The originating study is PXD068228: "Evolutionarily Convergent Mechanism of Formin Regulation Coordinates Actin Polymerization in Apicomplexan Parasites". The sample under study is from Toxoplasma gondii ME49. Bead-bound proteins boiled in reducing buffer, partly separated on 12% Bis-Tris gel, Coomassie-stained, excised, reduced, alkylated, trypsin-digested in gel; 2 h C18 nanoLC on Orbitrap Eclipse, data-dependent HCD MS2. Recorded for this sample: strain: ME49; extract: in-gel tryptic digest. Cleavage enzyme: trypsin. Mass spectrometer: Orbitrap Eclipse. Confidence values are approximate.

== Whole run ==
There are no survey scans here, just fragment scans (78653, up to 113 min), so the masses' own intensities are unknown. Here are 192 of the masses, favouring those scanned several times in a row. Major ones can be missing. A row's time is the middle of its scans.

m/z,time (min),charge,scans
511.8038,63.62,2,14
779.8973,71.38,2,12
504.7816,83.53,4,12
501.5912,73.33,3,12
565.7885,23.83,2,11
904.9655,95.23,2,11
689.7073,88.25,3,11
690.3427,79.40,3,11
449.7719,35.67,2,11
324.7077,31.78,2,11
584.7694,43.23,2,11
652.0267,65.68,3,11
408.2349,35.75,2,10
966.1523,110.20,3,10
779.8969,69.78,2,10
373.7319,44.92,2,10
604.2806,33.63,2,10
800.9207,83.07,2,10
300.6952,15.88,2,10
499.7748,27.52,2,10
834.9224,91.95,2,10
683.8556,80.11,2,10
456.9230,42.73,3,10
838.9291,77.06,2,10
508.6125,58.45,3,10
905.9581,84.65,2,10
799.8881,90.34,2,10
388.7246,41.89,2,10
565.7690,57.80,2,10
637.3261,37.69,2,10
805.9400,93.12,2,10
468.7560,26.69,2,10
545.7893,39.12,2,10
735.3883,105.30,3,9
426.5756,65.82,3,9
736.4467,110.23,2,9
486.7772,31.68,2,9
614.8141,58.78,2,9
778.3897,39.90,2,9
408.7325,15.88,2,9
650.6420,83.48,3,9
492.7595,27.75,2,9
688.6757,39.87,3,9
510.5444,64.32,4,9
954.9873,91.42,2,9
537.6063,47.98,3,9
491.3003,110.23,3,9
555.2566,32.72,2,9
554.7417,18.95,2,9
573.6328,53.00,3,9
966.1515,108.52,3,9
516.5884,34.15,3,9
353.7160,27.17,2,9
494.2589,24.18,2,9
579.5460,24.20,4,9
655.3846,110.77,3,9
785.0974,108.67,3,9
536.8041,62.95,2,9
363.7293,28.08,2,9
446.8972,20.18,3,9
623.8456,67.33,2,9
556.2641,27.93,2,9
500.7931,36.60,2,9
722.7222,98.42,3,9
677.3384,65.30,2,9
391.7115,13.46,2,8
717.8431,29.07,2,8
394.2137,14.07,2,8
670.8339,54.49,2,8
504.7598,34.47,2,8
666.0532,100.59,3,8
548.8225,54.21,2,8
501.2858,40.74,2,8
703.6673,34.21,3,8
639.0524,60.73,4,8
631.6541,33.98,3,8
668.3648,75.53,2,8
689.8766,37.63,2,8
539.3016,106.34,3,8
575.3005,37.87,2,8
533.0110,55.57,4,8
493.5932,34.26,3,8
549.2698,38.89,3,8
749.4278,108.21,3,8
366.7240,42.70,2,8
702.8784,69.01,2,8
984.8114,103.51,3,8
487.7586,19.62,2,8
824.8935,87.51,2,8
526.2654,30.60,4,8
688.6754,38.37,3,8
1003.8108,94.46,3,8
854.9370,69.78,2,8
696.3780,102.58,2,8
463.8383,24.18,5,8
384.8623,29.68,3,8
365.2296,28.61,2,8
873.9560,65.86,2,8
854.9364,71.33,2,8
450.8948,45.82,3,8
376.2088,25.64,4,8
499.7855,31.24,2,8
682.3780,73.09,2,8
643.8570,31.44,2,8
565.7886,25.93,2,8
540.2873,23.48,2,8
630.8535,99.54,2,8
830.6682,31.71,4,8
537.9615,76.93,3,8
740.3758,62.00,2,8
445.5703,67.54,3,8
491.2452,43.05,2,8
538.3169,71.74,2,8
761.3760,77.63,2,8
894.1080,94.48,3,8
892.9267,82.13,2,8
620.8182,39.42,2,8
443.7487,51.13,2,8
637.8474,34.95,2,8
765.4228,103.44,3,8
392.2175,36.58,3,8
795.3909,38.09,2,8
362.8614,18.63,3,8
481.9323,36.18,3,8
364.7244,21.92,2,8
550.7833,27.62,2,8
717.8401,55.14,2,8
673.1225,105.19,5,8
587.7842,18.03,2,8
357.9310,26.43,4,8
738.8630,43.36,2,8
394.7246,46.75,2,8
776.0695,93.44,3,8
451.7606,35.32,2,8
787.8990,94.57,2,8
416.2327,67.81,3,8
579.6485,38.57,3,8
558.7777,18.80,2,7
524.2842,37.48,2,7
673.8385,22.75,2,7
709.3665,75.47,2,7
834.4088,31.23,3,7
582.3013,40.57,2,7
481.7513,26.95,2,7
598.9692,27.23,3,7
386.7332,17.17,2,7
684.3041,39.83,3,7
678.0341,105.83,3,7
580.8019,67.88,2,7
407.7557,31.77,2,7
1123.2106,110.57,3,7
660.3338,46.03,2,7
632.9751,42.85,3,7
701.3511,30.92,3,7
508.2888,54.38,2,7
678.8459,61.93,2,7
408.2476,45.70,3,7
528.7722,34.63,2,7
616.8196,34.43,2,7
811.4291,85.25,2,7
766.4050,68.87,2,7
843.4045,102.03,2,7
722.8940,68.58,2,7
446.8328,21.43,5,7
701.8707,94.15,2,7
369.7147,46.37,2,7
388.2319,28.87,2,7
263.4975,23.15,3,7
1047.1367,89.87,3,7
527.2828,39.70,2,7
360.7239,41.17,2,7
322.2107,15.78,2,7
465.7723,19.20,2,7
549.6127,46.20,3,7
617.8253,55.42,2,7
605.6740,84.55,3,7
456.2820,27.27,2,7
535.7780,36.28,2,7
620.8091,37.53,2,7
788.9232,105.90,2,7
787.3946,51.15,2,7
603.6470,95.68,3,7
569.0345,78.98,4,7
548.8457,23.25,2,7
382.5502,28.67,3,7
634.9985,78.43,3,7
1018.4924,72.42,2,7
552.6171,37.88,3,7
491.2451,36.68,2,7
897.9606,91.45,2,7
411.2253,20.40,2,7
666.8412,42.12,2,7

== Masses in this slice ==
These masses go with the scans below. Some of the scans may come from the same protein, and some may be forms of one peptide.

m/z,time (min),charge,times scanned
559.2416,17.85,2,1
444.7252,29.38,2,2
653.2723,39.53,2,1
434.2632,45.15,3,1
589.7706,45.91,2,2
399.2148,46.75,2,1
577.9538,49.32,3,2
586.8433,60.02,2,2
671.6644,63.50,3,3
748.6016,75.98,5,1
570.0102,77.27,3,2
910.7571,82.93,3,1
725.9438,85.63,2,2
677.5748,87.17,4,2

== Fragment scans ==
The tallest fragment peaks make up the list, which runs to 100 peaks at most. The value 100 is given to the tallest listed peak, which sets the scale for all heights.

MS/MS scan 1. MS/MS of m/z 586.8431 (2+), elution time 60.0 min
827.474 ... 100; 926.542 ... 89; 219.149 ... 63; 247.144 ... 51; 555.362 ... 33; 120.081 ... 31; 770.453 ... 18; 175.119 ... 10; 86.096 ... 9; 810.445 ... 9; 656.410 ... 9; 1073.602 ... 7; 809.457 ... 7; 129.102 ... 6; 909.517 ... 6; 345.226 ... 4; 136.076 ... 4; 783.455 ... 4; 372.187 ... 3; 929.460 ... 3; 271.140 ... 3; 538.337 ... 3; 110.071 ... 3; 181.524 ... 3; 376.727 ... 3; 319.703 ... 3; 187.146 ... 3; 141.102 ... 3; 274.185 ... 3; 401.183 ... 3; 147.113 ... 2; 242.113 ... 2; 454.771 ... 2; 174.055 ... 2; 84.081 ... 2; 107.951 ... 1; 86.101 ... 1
Sequence: VFVGNTPLAVR
Chance of being right: 0.99
Other candidates: n/a
Fragment ions: [(86.096, "imm L/I"), (120.081, "imm F"), (175.119, "y1"), (219.149, "a2"), (247.144, "b2"), (271.140, "internal VGN"), (274.185, "y2"), (319.703, "y6-H2O²⁺"), (345.226, "y3"), (372.187, "internal VGNT"), (376.727, "y7-H2O²⁺"), (454.771, "y9-H2O²⁺"), (538.337, "y5-NH3"), (555.362, "y5"), (656.410, "y6"), (770.453, "y7"), (809.457, "y8-H2O"), (810.445, "b8-H2O"), (827.474, "y8"), (909.517, "y9-NH3"), (926.542, "y9"), (1073.602, "y10")]

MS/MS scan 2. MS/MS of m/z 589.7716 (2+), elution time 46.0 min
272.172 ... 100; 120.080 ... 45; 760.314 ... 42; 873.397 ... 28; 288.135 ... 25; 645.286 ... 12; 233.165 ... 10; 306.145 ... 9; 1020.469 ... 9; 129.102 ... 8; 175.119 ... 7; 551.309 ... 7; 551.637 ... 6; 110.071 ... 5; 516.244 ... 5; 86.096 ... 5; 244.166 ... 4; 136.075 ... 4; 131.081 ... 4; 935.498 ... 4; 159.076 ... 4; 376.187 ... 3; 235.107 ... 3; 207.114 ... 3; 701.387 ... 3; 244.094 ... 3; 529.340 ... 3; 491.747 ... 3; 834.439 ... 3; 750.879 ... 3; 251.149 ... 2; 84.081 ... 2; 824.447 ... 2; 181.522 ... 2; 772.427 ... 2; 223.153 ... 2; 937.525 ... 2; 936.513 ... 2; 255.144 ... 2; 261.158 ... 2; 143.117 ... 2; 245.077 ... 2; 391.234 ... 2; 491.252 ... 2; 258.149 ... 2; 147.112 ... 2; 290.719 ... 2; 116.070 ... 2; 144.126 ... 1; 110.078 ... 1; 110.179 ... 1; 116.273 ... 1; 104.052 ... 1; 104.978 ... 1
Sequence: ASFLDEEDPR
Chance of being right: 0.99
Other candidates: n/a
Fragment ions: [(86.096, "imm L/I"), (120.080, "imm F"), (131.081, "a2"), (159.076, "b2"), (175.119, "y1"), (207.114, "internal SF-CO"), (235.107, "internal SF"), (245.077, "internal DE"), (255.144, "y2-NH3"), (272.172, "y2"), (288.135, "b3-H2O"), (306.145, "b3"), (376.187, "internal FLD"), (516.244, "y4"), (645.286, "y5"), (760.314, "y6"), (873.397, "y7"), (1020.469, "y8")]

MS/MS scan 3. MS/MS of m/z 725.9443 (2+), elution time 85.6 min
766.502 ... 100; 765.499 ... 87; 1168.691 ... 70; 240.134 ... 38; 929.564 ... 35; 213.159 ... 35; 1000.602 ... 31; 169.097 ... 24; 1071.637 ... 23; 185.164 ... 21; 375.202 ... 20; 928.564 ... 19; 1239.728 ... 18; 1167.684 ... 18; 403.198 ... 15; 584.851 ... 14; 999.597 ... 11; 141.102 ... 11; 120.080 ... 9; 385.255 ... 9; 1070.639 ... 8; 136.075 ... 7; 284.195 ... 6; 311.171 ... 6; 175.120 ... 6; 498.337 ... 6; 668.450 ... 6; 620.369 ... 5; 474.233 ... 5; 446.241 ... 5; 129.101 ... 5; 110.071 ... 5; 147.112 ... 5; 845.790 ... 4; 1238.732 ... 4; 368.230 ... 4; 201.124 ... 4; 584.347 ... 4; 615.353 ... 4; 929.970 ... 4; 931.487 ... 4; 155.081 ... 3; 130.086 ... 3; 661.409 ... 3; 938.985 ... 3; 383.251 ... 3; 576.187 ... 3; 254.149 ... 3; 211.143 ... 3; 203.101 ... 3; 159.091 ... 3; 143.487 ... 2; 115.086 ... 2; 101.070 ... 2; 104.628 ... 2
Sequence: VLAPAAYPAVLPLR
Chance of being right: 0.99
Other candidates: n/a
Fragment ions: [(136.075, "imm Y"), (175.120, "y1"), (185.164, "a2"), (213.159, "b2"), (240.134, "internal APA"), (284.195, "b3"), (311.171, "internal APAA"), (368.230, "y3-NH3"), (383.251, "y7²⁺"), (385.255, "y3"), (403.198, "internal PAAY"), (498.337, "y4"), (584.347, "y11²⁺"), (668.450, "y6"), (765.499, "y7"), (928.564, "y8"), (999.597, "y9"), (1070.639, "y10"), (1167.684, "y11"), (1238.732, "y12")]

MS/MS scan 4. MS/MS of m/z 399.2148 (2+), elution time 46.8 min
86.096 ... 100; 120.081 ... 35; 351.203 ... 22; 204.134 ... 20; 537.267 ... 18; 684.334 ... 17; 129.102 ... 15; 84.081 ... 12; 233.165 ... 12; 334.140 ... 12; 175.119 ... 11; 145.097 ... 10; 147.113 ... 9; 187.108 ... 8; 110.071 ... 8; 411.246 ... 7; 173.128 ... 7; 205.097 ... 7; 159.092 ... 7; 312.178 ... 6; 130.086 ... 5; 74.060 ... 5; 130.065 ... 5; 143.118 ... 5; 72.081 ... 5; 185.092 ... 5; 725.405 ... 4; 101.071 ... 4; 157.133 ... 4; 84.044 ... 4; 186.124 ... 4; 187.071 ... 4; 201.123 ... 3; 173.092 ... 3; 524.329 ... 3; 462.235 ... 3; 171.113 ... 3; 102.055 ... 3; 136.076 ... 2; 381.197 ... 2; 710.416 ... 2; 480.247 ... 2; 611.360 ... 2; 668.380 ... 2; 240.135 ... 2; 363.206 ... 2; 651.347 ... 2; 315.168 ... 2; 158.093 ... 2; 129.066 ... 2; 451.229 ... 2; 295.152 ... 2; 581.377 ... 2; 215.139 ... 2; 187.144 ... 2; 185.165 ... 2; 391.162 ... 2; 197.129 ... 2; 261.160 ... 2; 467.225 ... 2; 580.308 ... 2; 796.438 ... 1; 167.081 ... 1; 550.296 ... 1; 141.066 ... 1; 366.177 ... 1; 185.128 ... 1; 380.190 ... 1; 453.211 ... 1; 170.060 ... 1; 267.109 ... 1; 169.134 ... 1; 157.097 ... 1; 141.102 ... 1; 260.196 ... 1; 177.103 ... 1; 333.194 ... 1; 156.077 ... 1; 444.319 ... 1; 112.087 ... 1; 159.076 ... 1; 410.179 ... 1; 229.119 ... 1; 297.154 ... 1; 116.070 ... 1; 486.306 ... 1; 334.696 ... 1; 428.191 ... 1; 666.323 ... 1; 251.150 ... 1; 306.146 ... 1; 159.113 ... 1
Sequence: IFGEFGK
Chance of being right: 0.99
Other candidates: n/a
Fragment ions: [(84.044, "imm E-H2O"), (84.081, "imm K-NH3"), (86.096, "imm L/I"), (102.055, "imm E"), (120.081, "imm F"), (129.102, "y1-H2O"), (130.086, "y1-NH3"), (147.113, "y1"), (159.076, "internal GE-CO"), (177.103, "internal FG-CO"), (186.124, "y2-H2O"), (187.071, "internal GE"), (187.108, "y2-NH3"), (204.134, "y2"), (205.097, "internal FG"), (233.165, "a2"), (261.160, "b2"), (333.194, "y3-H2O"), (334.140, "internal FGE"), (351.203, "y3"), (391.162, "internal GEFG"), (462.235, "y4-H2O"), (480.247, "y4"), (537.267, "y5"), (666.323, "y6-H2O"), (684.334, "y6")]
Looks chimeric with: EKPSWGLAGGSLVHR, 4+, precursor 399.22. Ions: y1 175.119, y2 312.178, y3 411.246, y4 524.329, y5 611.360, y6 668.380, y7 725.405, y8 796.438

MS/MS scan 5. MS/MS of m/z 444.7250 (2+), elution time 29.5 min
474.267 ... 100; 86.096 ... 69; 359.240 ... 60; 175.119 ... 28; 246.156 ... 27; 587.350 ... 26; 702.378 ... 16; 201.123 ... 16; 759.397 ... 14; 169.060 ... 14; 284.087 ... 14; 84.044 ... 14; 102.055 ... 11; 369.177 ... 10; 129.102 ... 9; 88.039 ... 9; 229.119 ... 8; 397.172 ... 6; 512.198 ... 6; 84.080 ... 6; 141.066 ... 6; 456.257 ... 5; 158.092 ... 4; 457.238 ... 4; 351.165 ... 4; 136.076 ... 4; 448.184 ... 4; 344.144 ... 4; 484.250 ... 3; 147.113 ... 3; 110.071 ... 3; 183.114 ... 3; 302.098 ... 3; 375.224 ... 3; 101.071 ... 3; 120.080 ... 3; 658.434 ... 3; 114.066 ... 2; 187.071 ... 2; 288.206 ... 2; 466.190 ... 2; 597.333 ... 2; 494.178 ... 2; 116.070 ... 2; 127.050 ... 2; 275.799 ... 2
Sequence: EGDLDLAR
Chance of being right: 0.99
Other candidates: n/a
Fragment ions: [(84.044, "imm E-H2O"), (86.096, "imm L/I"), (88.039, "imm D"), (102.055, "a1"), (158.092, "y1-NH3"), (169.060, "b2-H2O"), (175.119, "y1"), (187.071, "b2"), (201.123, "internal DL-CO"), (229.119, "internal DL"), (246.156, "y2"), (284.087, "b3-H2O"), (302.098, "b3"), (344.144, "internal DLD"), (359.240, "y3"), (397.172, "b4-H2O"), (456.257, "y4-H2O"), (457.238, "y4-NH3"), (474.267, "y4"), (512.198, "b5-H2O"), (587.350, "y5"), (702.378, "y6"), (759.397, "y7")]

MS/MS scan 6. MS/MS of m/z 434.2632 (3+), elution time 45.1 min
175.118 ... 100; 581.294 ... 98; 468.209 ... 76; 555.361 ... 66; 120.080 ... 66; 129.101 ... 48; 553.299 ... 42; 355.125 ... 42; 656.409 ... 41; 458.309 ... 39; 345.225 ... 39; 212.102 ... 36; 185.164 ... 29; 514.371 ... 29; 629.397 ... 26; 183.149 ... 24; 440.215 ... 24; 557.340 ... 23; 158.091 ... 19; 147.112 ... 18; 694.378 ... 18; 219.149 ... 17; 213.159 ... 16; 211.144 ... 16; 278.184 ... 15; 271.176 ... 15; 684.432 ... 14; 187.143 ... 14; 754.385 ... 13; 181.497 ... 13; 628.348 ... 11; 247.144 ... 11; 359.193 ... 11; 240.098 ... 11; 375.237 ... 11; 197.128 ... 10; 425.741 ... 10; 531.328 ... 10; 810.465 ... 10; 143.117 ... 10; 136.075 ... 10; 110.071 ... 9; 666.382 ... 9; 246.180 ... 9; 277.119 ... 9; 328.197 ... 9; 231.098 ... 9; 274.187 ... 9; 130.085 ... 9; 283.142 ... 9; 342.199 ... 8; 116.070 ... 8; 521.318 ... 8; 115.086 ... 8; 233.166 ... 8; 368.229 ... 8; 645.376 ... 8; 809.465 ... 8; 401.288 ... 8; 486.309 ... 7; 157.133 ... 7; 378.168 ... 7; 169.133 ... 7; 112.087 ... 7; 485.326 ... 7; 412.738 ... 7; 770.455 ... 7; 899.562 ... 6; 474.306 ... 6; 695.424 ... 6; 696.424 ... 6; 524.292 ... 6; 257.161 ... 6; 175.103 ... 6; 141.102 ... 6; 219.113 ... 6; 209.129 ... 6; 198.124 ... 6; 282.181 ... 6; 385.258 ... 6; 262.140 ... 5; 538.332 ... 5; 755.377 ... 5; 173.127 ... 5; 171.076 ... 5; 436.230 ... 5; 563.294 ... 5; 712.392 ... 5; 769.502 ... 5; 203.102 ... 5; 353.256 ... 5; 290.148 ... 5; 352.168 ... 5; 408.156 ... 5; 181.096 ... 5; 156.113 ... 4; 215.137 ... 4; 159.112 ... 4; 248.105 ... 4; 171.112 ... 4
Compared with scan 1, the neutral mass is about 128.10 Da heavier. The peaks in common include scan 1's y1, y2, y3, y5, y6 and y7. Moved by the same mass: scan 1's b2 to 375.237 (b3 here).
Sequence: KVFVGNTPLAVR
Chance of being right: 0.99
Other candidates: n/a
Fragment ions: [(112.087, "imm R-NH3"), (120.080, "imm F"), (158.091, "y1-NH3"), (175.118, "y1"), (211.144, "b2-NH3"), (257.161, "y2-NH3"), (274.187, "y2"), (278.184, "y5²⁺"), (282.181, "internal PLA"), (328.197, "y3-NH3"), (345.225, "y3"), (375.237, "b3"), (458.309, "y4"), (474.306, "b4"), (531.328, "b5"), (538.332, "y5-NH3"), (555.361, "y5"), (628.348, "b6-NH3"), (645.376, "b6"), (656.409, "y6"), (770.455, "y7"), (809.465, "y8-H2O")]

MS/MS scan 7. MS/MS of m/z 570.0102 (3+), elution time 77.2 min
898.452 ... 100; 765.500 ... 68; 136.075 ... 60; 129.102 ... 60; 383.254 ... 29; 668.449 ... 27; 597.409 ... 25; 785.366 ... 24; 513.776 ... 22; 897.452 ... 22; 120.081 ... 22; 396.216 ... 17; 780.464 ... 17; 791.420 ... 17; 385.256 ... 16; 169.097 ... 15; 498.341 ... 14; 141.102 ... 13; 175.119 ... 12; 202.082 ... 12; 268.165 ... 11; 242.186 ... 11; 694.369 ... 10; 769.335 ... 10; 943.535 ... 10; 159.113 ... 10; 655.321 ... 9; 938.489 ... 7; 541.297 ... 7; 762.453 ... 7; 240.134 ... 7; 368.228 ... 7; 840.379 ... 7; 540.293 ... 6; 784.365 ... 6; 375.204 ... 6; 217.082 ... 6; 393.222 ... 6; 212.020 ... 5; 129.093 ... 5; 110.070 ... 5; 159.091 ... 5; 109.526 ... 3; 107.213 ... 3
Relative to scan 3, this peptide measures about 257.13 Da heavier. The peaks in common include that scan's y1, y3, y4, y6, y7 and y7²⁺.
Sequence: EKVLAPAAYPAVLPLR
Chance of being right: 0.90
Other candidates: n/a
Fragment ions: [(136.075, "imm Y"), (175.119, "y1"), (240.134, "b2-H2O"), (268.165, "internal PAV"), (368.228, "y3-NH3"), (383.254, "y7²⁺"), (385.256, "y3"), (498.341, "y4"), (597.409, "y5"), (668.449, "y6"), (762.453, "b8-H2O"), (765.500, "y7"), (780.464, "b8"), (943.535, "b9")]

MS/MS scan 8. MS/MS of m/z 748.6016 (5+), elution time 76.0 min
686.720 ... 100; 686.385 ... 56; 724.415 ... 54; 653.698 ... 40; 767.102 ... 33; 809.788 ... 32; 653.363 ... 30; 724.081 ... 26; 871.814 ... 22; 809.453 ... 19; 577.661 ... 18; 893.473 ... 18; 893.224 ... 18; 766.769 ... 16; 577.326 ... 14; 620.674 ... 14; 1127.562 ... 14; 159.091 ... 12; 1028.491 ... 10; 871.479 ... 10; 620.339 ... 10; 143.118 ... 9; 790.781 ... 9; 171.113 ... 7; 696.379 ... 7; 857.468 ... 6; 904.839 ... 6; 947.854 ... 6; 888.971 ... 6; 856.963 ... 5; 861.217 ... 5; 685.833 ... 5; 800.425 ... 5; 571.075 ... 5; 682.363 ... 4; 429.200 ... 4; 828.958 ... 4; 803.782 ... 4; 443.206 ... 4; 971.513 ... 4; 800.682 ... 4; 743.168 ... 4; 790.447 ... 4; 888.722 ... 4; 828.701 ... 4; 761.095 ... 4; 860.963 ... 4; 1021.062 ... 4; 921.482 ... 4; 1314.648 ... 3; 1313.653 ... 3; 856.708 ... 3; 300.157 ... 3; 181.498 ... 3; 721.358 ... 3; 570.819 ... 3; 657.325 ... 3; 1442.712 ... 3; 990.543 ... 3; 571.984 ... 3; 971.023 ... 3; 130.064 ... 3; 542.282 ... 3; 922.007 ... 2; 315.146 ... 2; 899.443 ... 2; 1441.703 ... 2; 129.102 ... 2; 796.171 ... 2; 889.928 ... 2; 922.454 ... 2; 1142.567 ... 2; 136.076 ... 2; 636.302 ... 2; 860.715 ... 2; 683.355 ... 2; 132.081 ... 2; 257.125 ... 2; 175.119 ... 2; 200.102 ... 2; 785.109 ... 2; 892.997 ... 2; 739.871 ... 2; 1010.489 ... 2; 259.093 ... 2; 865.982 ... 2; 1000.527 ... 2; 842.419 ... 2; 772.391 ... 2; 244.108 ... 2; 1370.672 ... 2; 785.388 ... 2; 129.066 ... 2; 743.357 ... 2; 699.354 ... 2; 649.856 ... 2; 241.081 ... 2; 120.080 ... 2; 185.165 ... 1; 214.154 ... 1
Sequence: AVEELNDKEVWGAQIVVEPLRPGAASQRPPGAGAAR
Chance of being right: 0.99
Other candidates: n/a
Fragment ions: [(143.118, "a2"), (159.091, "imm W"), (171.113, "b2"), (175.119, "y1"), (200.102, "internal GAA"), (257.125, "internal GAQ"), (300.157, "b3"), (315.146, "internal WGA"), (429.200, "b4"), (443.206, "internal WGAQ"), (542.282, "b5"), (577.326, "y18³⁺"), (577.661, "y18³⁺ 13C"), (620.339, "y19³⁺"), (620.674, "y19³⁺ 13C"), (653.363, "y20³⁺"), (653.698, "y20³⁺ 13C"), (657.325, "b11²⁺"), (682.363, "y15²⁺"), (685.833, "b12²⁺"), (686.385, "y21³⁺"), (686.720, "y21³⁺ 13C"), (696.379, "y8"), (721.358, "b13²⁺"), (724.081, "y22³⁺"), (724.415, "y22³⁺ 13C"), (766.769, "y23³⁺"), (767.102, "y23³⁺ 13C"), (785.388, "b14²⁺"), (790.447, "y24³⁺"), (790.781, "y24³⁺ 13C"), (809.453, "y25³⁺"), (809.788, "y25³⁺ 13C"), (856.963, "y18-NH3²⁺"), (857.468, "y18-NH3²⁺ 13C"), (871.479, "y26³⁺"), (871.814, "y26³⁺ 13C"), (899.443, "b8"), (921.482, "y19-NH3²⁺"), (971.023, "y20-NH3²⁺"), (1010.489, "b9-H2O"), (1028.491, "b9"), (1127.562, "b10"), (1313.653, "b11"), (1314.648, "b11 13C"), (1370.672, "b12"), (1441.703, "b13"), (1442.712, "b13 13C")]

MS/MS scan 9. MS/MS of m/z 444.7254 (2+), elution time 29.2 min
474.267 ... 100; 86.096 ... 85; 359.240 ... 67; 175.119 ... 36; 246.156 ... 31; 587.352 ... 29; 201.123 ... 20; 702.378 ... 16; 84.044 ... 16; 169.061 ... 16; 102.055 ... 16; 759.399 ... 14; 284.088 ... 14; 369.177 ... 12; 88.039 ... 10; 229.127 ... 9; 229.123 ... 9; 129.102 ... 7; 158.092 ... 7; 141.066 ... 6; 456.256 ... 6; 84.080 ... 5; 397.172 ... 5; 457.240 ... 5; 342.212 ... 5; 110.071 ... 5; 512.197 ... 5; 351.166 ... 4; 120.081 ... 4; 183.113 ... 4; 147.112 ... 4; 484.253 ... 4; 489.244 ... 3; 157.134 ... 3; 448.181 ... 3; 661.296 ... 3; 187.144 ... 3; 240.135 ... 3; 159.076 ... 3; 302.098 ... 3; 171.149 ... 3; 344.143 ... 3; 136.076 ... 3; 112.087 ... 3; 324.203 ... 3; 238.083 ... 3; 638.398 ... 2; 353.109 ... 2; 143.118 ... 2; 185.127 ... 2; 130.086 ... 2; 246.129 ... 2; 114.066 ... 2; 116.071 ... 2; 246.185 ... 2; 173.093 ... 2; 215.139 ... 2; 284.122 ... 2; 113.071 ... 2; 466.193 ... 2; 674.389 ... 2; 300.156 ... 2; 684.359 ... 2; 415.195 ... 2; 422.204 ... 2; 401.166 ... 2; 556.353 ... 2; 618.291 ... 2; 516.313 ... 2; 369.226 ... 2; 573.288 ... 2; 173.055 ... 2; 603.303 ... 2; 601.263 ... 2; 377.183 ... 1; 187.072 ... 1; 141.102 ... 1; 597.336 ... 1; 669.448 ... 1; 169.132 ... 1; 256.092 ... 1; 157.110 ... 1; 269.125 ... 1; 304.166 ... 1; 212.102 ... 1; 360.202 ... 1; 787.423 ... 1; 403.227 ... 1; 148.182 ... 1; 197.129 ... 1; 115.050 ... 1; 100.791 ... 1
Same precursor as scan 5 and at about the same time. The peaks in common include that scan's b3, y1, y2, y3, y4, y5, y6 and y7.
Sequence: EGDLDLAR
Chance of being right: 0.99
Other candidates: n/a
Fragment ions: [(84.044, "imm E-H2O"), (86.096, "imm L/I"), (88.039, "imm D"), (102.055, "a1"), (112.087, "imm R-NH3"), (157.110, "y1-H2O"), (157.134, "internal LA-CO"), (158.092, "y1-NH3"), (159.076, "a2"), (169.061, "b2-H2O"), (173.055, "internal GD"), (175.119, "y1"), (185.127, "internal LA"), (187.072, "b2"), (229.123, "y4-NH3²⁺"), (229.127, "y2-NH3"), (246.156, "y2"), (284.088, "b3-H2O"), (300.156, "internal DLA"), (302.098, "b3"), (342.212, "y3-NH3"), (344.143, "internal DLD"), (359.240, "y3"), (397.172, "b4-H2O"), (401.166, "internal GDLD"), (456.256, "y4-H2O"), (457.240, "y4-NH3"), (474.267, "y4"), (512.197, "b5-H2O"), (587.352, "y5"), (702.378, "y6"), (759.399, "y7")]

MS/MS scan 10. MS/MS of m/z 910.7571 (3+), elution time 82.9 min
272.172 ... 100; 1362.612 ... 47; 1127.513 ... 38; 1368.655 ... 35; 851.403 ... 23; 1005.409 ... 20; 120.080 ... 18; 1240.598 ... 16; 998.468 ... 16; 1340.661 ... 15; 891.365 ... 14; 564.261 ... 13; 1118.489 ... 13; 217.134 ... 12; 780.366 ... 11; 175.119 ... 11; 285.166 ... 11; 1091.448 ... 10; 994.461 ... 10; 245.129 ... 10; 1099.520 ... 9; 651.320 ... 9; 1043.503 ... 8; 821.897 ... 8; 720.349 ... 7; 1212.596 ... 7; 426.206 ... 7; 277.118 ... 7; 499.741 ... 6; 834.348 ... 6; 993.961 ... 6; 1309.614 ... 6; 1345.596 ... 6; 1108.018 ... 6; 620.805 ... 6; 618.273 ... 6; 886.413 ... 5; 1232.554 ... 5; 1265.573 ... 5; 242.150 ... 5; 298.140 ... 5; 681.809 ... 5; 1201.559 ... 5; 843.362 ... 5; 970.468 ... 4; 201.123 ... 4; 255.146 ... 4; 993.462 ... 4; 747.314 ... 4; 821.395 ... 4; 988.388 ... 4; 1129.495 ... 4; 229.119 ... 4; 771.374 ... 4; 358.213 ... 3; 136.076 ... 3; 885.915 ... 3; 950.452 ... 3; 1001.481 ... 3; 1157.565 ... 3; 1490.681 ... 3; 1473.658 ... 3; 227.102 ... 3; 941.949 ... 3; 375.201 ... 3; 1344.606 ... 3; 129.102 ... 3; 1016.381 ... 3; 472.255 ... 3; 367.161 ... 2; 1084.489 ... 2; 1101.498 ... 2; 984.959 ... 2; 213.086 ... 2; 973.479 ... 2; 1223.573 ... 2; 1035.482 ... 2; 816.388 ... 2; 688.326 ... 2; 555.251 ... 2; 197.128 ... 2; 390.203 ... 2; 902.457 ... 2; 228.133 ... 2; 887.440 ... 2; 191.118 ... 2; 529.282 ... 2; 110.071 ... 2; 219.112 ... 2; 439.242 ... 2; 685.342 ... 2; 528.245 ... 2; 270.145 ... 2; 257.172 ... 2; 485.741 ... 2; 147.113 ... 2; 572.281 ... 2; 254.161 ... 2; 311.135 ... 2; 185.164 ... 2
Sequence: RQPGPDEAFELQPFLNGSEAC(cam)DPR
Chance of being right: 0.99
Other candidates: n/a
Fragment ions: [(120.080, "imm F"), (175.119, "y1"), (191.118, "internal AF-CO"), (213.086, "internal PD"), (217.134, "internal PF-CO"), (219.112, "internal AF"), (228.133, "internal LN"), (242.150, "internal LQ"), (245.129, "internal PF"), (254.161, "y2-H2O"), (255.146, "y2-NH3"), (257.172, "a2"), (272.172, "y2"), (277.118, "internal FE"), (285.166, "b2"), (358.213, "internal PFL"), (367.161, "internal PGPD"), (375.201, "internal FLN"), (390.203, "internal FEL"), (426.206, "b8²⁺"), (439.242, "b4"), (472.255, "internal PFLN"), (499.741, "b9²⁺"), (529.282, "internal PFLNG"), (555.251, "b10-H2O²⁺"), (564.261, "b10²⁺"), (618.273, "y5"), (620.805, "b11²⁺"), (651.320, "b6"), (681.809, "y12²⁺"), (747.314, "y6"), (780.366, "b7"), (834.348, "y7"), (851.403, "b8"), (891.365, "y8"), (988.388, "y9-NH3"), (998.468, "b9"), (1005.409, "y9"), (1099.520, "a10"), (1118.489, "y10"), (1127.513, "b10"), (1212.596, "a11"), (1223.573, "y22²⁺"), (1240.598, "b11"), (1265.573, "y11"), (1340.661, "a12"), (1344.606, "y12-H2O"), (1345.596, "y12-NH3"), (1362.612, "y12"), (1368.655, "b12"), (1473.658, "y13-NH3"), (1490.681, "y13")]

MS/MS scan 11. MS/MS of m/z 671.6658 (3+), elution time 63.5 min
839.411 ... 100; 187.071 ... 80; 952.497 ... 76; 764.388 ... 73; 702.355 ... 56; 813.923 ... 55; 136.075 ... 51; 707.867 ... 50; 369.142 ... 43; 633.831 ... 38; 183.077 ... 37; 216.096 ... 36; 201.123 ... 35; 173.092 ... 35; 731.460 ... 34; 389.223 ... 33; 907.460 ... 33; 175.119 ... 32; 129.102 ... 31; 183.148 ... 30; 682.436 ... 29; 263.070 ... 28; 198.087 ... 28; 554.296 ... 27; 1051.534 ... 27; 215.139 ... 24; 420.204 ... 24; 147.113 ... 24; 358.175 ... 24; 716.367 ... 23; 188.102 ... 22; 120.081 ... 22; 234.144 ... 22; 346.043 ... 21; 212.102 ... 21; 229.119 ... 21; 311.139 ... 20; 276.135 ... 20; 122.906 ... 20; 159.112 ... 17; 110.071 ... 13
Sequence: EAGEVNFTNVLHNQEGVR
Chance of being right: 0.90
Other candidates: n/a
Fragment ions: [(110.071, "imm H"), (120.081, "imm F"), (173.092, "a2"), (175.119, "y1"), (183.077, "b2-H2O"), (187.071, "internal GE"), (188.102, "internal TN-CO"), (198.087, "internal TN-H2O"), (201.123, "internal EV-CO"), (216.096, "internal TN"), (229.119, "internal EV"), (369.142, "b4-H2O"), (633.831, "y11²⁺"), (702.355, "y6"), (764.388, "y13²⁺"), (813.923, "y14²⁺"), (839.411, "y7"), (952.497, "y8")]

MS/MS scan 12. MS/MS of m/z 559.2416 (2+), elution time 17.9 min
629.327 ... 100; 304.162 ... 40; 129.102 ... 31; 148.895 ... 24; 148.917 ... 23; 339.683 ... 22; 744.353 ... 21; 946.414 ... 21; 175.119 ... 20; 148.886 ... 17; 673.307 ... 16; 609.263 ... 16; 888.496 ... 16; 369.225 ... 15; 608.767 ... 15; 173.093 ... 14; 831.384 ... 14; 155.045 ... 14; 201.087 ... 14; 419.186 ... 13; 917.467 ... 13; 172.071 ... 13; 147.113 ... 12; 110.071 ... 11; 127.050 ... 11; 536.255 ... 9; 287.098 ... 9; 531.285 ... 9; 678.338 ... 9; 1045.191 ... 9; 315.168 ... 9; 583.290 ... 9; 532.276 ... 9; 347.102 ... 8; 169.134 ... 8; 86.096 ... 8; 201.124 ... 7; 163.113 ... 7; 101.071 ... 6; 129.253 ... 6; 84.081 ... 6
Sequence: GNDSDPIDER
Chance of being right: 0.99
Other candidates: n/a
Fragment ions: [(86.096, "imm L/I"), (155.045, "b2-NH3"), (172.071, "b2"), (175.119, "y1"), (287.098, "b3"), (304.162, "y2"), (315.168, "y5²⁺"), (419.186, "y3"), (532.276, "y4"), (629.327, "y5"), (744.353, "y6"), (831.384, "y7"), (946.414, "y8")]

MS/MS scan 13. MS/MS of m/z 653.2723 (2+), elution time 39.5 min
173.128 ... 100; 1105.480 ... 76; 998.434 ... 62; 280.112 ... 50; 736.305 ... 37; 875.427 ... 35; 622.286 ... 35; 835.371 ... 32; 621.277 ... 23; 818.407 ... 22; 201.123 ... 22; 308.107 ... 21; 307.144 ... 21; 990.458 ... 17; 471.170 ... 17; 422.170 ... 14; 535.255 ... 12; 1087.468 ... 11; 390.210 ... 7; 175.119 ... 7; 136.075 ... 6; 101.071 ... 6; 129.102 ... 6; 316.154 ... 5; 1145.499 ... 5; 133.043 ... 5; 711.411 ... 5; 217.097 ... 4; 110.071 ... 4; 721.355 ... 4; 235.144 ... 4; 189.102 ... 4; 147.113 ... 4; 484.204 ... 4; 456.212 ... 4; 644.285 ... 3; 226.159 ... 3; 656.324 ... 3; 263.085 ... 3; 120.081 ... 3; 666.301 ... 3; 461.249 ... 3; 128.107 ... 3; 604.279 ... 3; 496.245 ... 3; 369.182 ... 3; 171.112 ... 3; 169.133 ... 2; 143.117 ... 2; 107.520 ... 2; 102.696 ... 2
Sequence: C(cam)FYVDC(cam)AGTGR
Chance of being right: 0.99
Other candidates: n/a
Fragment ions: [(120.081, "imm F"), (133.043, "a1"), (136.075, "imm Y"), (175.119, "y1"), (280.112, "a2"), (308.107, "b2"), (390.210, "y4"), (461.249, "y5"), (471.170, "b3"), (621.277, "y6"), (736.305, "y7"), (835.371, "y8"), (998.434, "y9"), (1145.499, "y10")]
Looks chimeric with: TVDDGPVSLDC(cam)K, 2+, precursor 653.30. Ions: y1 147.113, b2 201.123, y2 307.144, y3 422.170, y4 535.255, y5 622.286, y6 721.355, y7 818.407, y8 875.427, y9 990.458, y10 1105.480

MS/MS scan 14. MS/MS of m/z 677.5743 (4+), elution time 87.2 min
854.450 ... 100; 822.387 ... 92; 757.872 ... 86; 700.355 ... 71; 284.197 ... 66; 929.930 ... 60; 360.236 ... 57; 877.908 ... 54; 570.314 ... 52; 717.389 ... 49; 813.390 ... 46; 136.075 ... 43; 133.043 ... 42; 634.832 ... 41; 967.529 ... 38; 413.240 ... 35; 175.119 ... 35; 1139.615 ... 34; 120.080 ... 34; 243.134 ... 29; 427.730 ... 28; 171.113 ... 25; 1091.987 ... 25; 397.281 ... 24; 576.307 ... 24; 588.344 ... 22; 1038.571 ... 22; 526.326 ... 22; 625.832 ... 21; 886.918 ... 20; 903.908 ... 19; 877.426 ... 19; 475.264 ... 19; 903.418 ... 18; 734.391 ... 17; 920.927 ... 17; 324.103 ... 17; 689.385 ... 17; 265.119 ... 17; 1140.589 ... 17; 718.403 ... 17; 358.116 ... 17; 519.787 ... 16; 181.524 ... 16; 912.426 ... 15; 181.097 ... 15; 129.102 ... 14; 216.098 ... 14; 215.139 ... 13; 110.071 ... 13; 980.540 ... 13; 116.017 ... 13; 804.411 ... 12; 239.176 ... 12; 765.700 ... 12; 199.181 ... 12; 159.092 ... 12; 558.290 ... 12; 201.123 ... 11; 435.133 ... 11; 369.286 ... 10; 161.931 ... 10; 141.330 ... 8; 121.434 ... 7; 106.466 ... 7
Sequence: IGIIEYC(cam)SQEDMETALHELDGKR
Chance of being right: 0.99
Other candidates: n/a
Fragment ions: [(110.071, "imm H"), (133.043, "imm C(cam)"), (136.075, "imm Y"), (159.092, "y4³⁺"), (171.113, "b2"), (175.119, "y1"), (215.139, "internal IE-CO"), (216.098, "internal SQ"), (243.134, "internal IE"), (284.197, "b3"), (324.103, "internal YC(cam)"), (360.236, "y3"), (369.286, "a4"), (397.281, "b4"), (413.240, "internal GIIE"), (427.730, "y7²⁺"), (475.264, "y4"), (519.787, "y9²⁺"), (526.326, "b5"), (570.314, "y10²⁺"), (588.344, "y5"), (625.832, "y11-H2O²⁺"), (634.832, "y11²⁺"), (689.385, "b6"), (700.355, "y12²⁺"), (717.389, "y6"), (757.872, "y13²⁺"), (813.390, "y14-H2O²⁺"), (822.387, "y14²⁺"), (854.450, "y7"), (877.908, "y15-NH3²⁺"), (920.927, "y16-H2O²⁺"), (929.930, "y16²⁺"), (967.529, "y8"), (1038.571, "y9"), (1139.615, "y10")]

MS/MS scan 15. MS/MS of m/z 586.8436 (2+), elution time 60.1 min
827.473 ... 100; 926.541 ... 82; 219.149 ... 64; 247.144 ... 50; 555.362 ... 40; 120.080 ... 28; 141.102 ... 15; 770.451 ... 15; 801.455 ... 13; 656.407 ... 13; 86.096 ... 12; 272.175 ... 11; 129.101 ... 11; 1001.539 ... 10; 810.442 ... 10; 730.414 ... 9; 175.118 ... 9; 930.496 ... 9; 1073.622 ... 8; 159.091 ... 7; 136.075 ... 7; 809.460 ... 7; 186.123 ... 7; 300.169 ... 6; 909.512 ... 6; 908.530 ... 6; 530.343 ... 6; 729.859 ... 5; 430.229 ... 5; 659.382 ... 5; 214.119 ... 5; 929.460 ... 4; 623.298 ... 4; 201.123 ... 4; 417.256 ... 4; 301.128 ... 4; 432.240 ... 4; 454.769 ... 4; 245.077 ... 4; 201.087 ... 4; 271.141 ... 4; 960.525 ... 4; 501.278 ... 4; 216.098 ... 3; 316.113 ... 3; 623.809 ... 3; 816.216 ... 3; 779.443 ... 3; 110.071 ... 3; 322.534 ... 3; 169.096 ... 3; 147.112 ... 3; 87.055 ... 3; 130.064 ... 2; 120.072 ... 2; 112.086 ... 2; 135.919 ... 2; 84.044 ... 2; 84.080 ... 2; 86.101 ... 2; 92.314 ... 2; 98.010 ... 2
The same precursor as scan 1 and at about the same time. The peaks in common include that scan's b2, y1, y5, y6, y7, y8 and y9.
Sequence: VFVGNTPLAVR
Chance of being right: 0.99
Other candidates: n/a
Fragment ions: [(86.096, "imm L/I"), (87.055, "imm N"), (112.086, "imm R-NH3"), (120.080, "imm F"), (175.118, "y1"), (216.098, "internal NT"), (219.149, "a2"), (247.144, "b2"), (271.141, "internal VGN"), (454.769, "y9-H2O²⁺"), (555.362, "y5"), (656.407, "y6"), (770.451, "y7"), (809.460, "y8-H2O"), (810.442, "b8-H2O"), (827.473, "y8"), (908.530, "y9-H2O"), (909.512, "y9-NH3"), (926.541, "y9")]
Looks chimeric with: LWNVDEAEAAEIKNR, 3+, precursor 586.63. Ions: b2 300.169, y3 417.256, y4 530.343, y5 659.382, y7 801.455, y8 930.496, y9 1001.539

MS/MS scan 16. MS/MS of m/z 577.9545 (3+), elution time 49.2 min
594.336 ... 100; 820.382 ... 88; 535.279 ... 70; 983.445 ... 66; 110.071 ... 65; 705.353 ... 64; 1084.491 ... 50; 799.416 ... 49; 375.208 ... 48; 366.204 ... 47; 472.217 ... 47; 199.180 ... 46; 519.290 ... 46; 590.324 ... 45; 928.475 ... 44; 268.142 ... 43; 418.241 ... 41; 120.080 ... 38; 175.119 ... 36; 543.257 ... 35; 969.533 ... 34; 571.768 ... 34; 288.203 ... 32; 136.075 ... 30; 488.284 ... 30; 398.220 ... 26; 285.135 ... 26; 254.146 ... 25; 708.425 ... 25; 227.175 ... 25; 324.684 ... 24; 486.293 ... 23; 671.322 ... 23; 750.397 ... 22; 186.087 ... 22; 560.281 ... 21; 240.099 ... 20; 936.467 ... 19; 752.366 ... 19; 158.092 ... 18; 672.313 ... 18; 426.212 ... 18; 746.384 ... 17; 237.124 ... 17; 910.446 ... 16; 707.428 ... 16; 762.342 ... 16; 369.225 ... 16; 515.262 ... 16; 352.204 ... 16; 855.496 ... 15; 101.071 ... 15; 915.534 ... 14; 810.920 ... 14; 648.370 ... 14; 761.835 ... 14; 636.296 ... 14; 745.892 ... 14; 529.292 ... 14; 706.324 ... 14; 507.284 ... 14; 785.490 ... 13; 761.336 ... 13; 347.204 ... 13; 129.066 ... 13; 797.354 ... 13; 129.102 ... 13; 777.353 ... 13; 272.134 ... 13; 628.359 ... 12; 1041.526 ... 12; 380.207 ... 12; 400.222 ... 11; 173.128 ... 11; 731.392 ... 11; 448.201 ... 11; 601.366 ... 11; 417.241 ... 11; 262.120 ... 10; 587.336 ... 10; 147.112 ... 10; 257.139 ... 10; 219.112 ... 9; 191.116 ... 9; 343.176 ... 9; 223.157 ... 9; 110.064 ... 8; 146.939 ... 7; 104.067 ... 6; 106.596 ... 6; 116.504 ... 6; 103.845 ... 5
Sequence: HFLHLTYDDATAATR
Chance of being right: 0.99
Other candidates: n/a
Fragment ions: [(110.071, "imm H"), (120.080, "imm F"), (136.075, "imm Y"), (158.092, "y1-NH3"), (175.119, "y1"), (257.139, "a2"), (268.142, "b4²⁺"), (285.135, "b2"), (324.684, "b5²⁺"), (347.204, "y3"), (366.204, "b6-H2O²⁺"), (375.208, "b6²⁺"), (380.207, "b3-H2O"), (398.220, "b3"), (418.241, "y4"), (507.284, "a4"), (515.262, "internal HLTY"), (519.290, "y5"), (535.279, "b4"), (571.768, "b9²⁺"), (590.324, "y6"), (705.353, "y7"), (820.382, "y8"), (983.445, "y9"), (1084.491, "y10")]

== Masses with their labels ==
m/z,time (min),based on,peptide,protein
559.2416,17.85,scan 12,GNDSDPIDER,RNA recognition motif-containing protein (S8GDK9)
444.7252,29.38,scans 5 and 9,EGDLDLAR,RNA recognition motif-containing protein (S8GDK9)
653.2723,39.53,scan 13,C(cam)FYVDC(cam)AGTGR,RNA recognition motif-containing protein (S8GDK9)
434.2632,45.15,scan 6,KVFVGNTPLAVR,RNA recognition motif-containing protein (S8GDK9)
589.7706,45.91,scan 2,ASFLDEEDPR,RNA recognition motif-containing protein (S8GDK9)
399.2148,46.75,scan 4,IFGEFGK,RNA recognition motif-containing protein (S8GDK9)
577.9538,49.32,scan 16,HFLHLTYDDATAATR,RNA recognition motif-containing protein (S8GDK9)
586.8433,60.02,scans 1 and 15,VFVGNTPLAVR,RNA recognition motif-containing protein (S8GDK9)
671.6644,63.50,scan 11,EAGEVNFTNVLHNQEGVR,RNA recognition motif-containing protein (S8GDK9)
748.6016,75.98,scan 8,AVEELNDKEVWGAQIVVEPLRPGAASQRPPGAGAAR,RNA recognition motif-containing protein (S8GDK9)
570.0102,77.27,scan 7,EKVLAPAAYPAVLPLR,RNA recognition motif-containing protein (S8GDK9)
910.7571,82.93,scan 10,RQPGPDEAFELQPFLNGSEAC(cam)DPR,RNA recognition motif-containing protein (S8GDK9)
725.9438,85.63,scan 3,VLAPAAYPAVLPLR,RNA recognition motif-containing protein (S8GDK9)
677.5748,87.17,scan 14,IGIIEYC(cam)SQEDMETALHELDGKR,RNA recognition motif-containing protein (S8GDK9)

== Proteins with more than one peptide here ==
- Scans 1, 2, 3, 4, 5, 6, 7, 8, 9, 10, 11, 12, 13, 14, 15 and 16: 14 peptides of RNA recognition motif-containing protein (TGME49_304760, S8GDK9). These scans cover residues 167-188, 195-201, 210-260, 343-383, 441-450, 518-533, 537-560, 633-643 and 743-750 of its 1335 residues.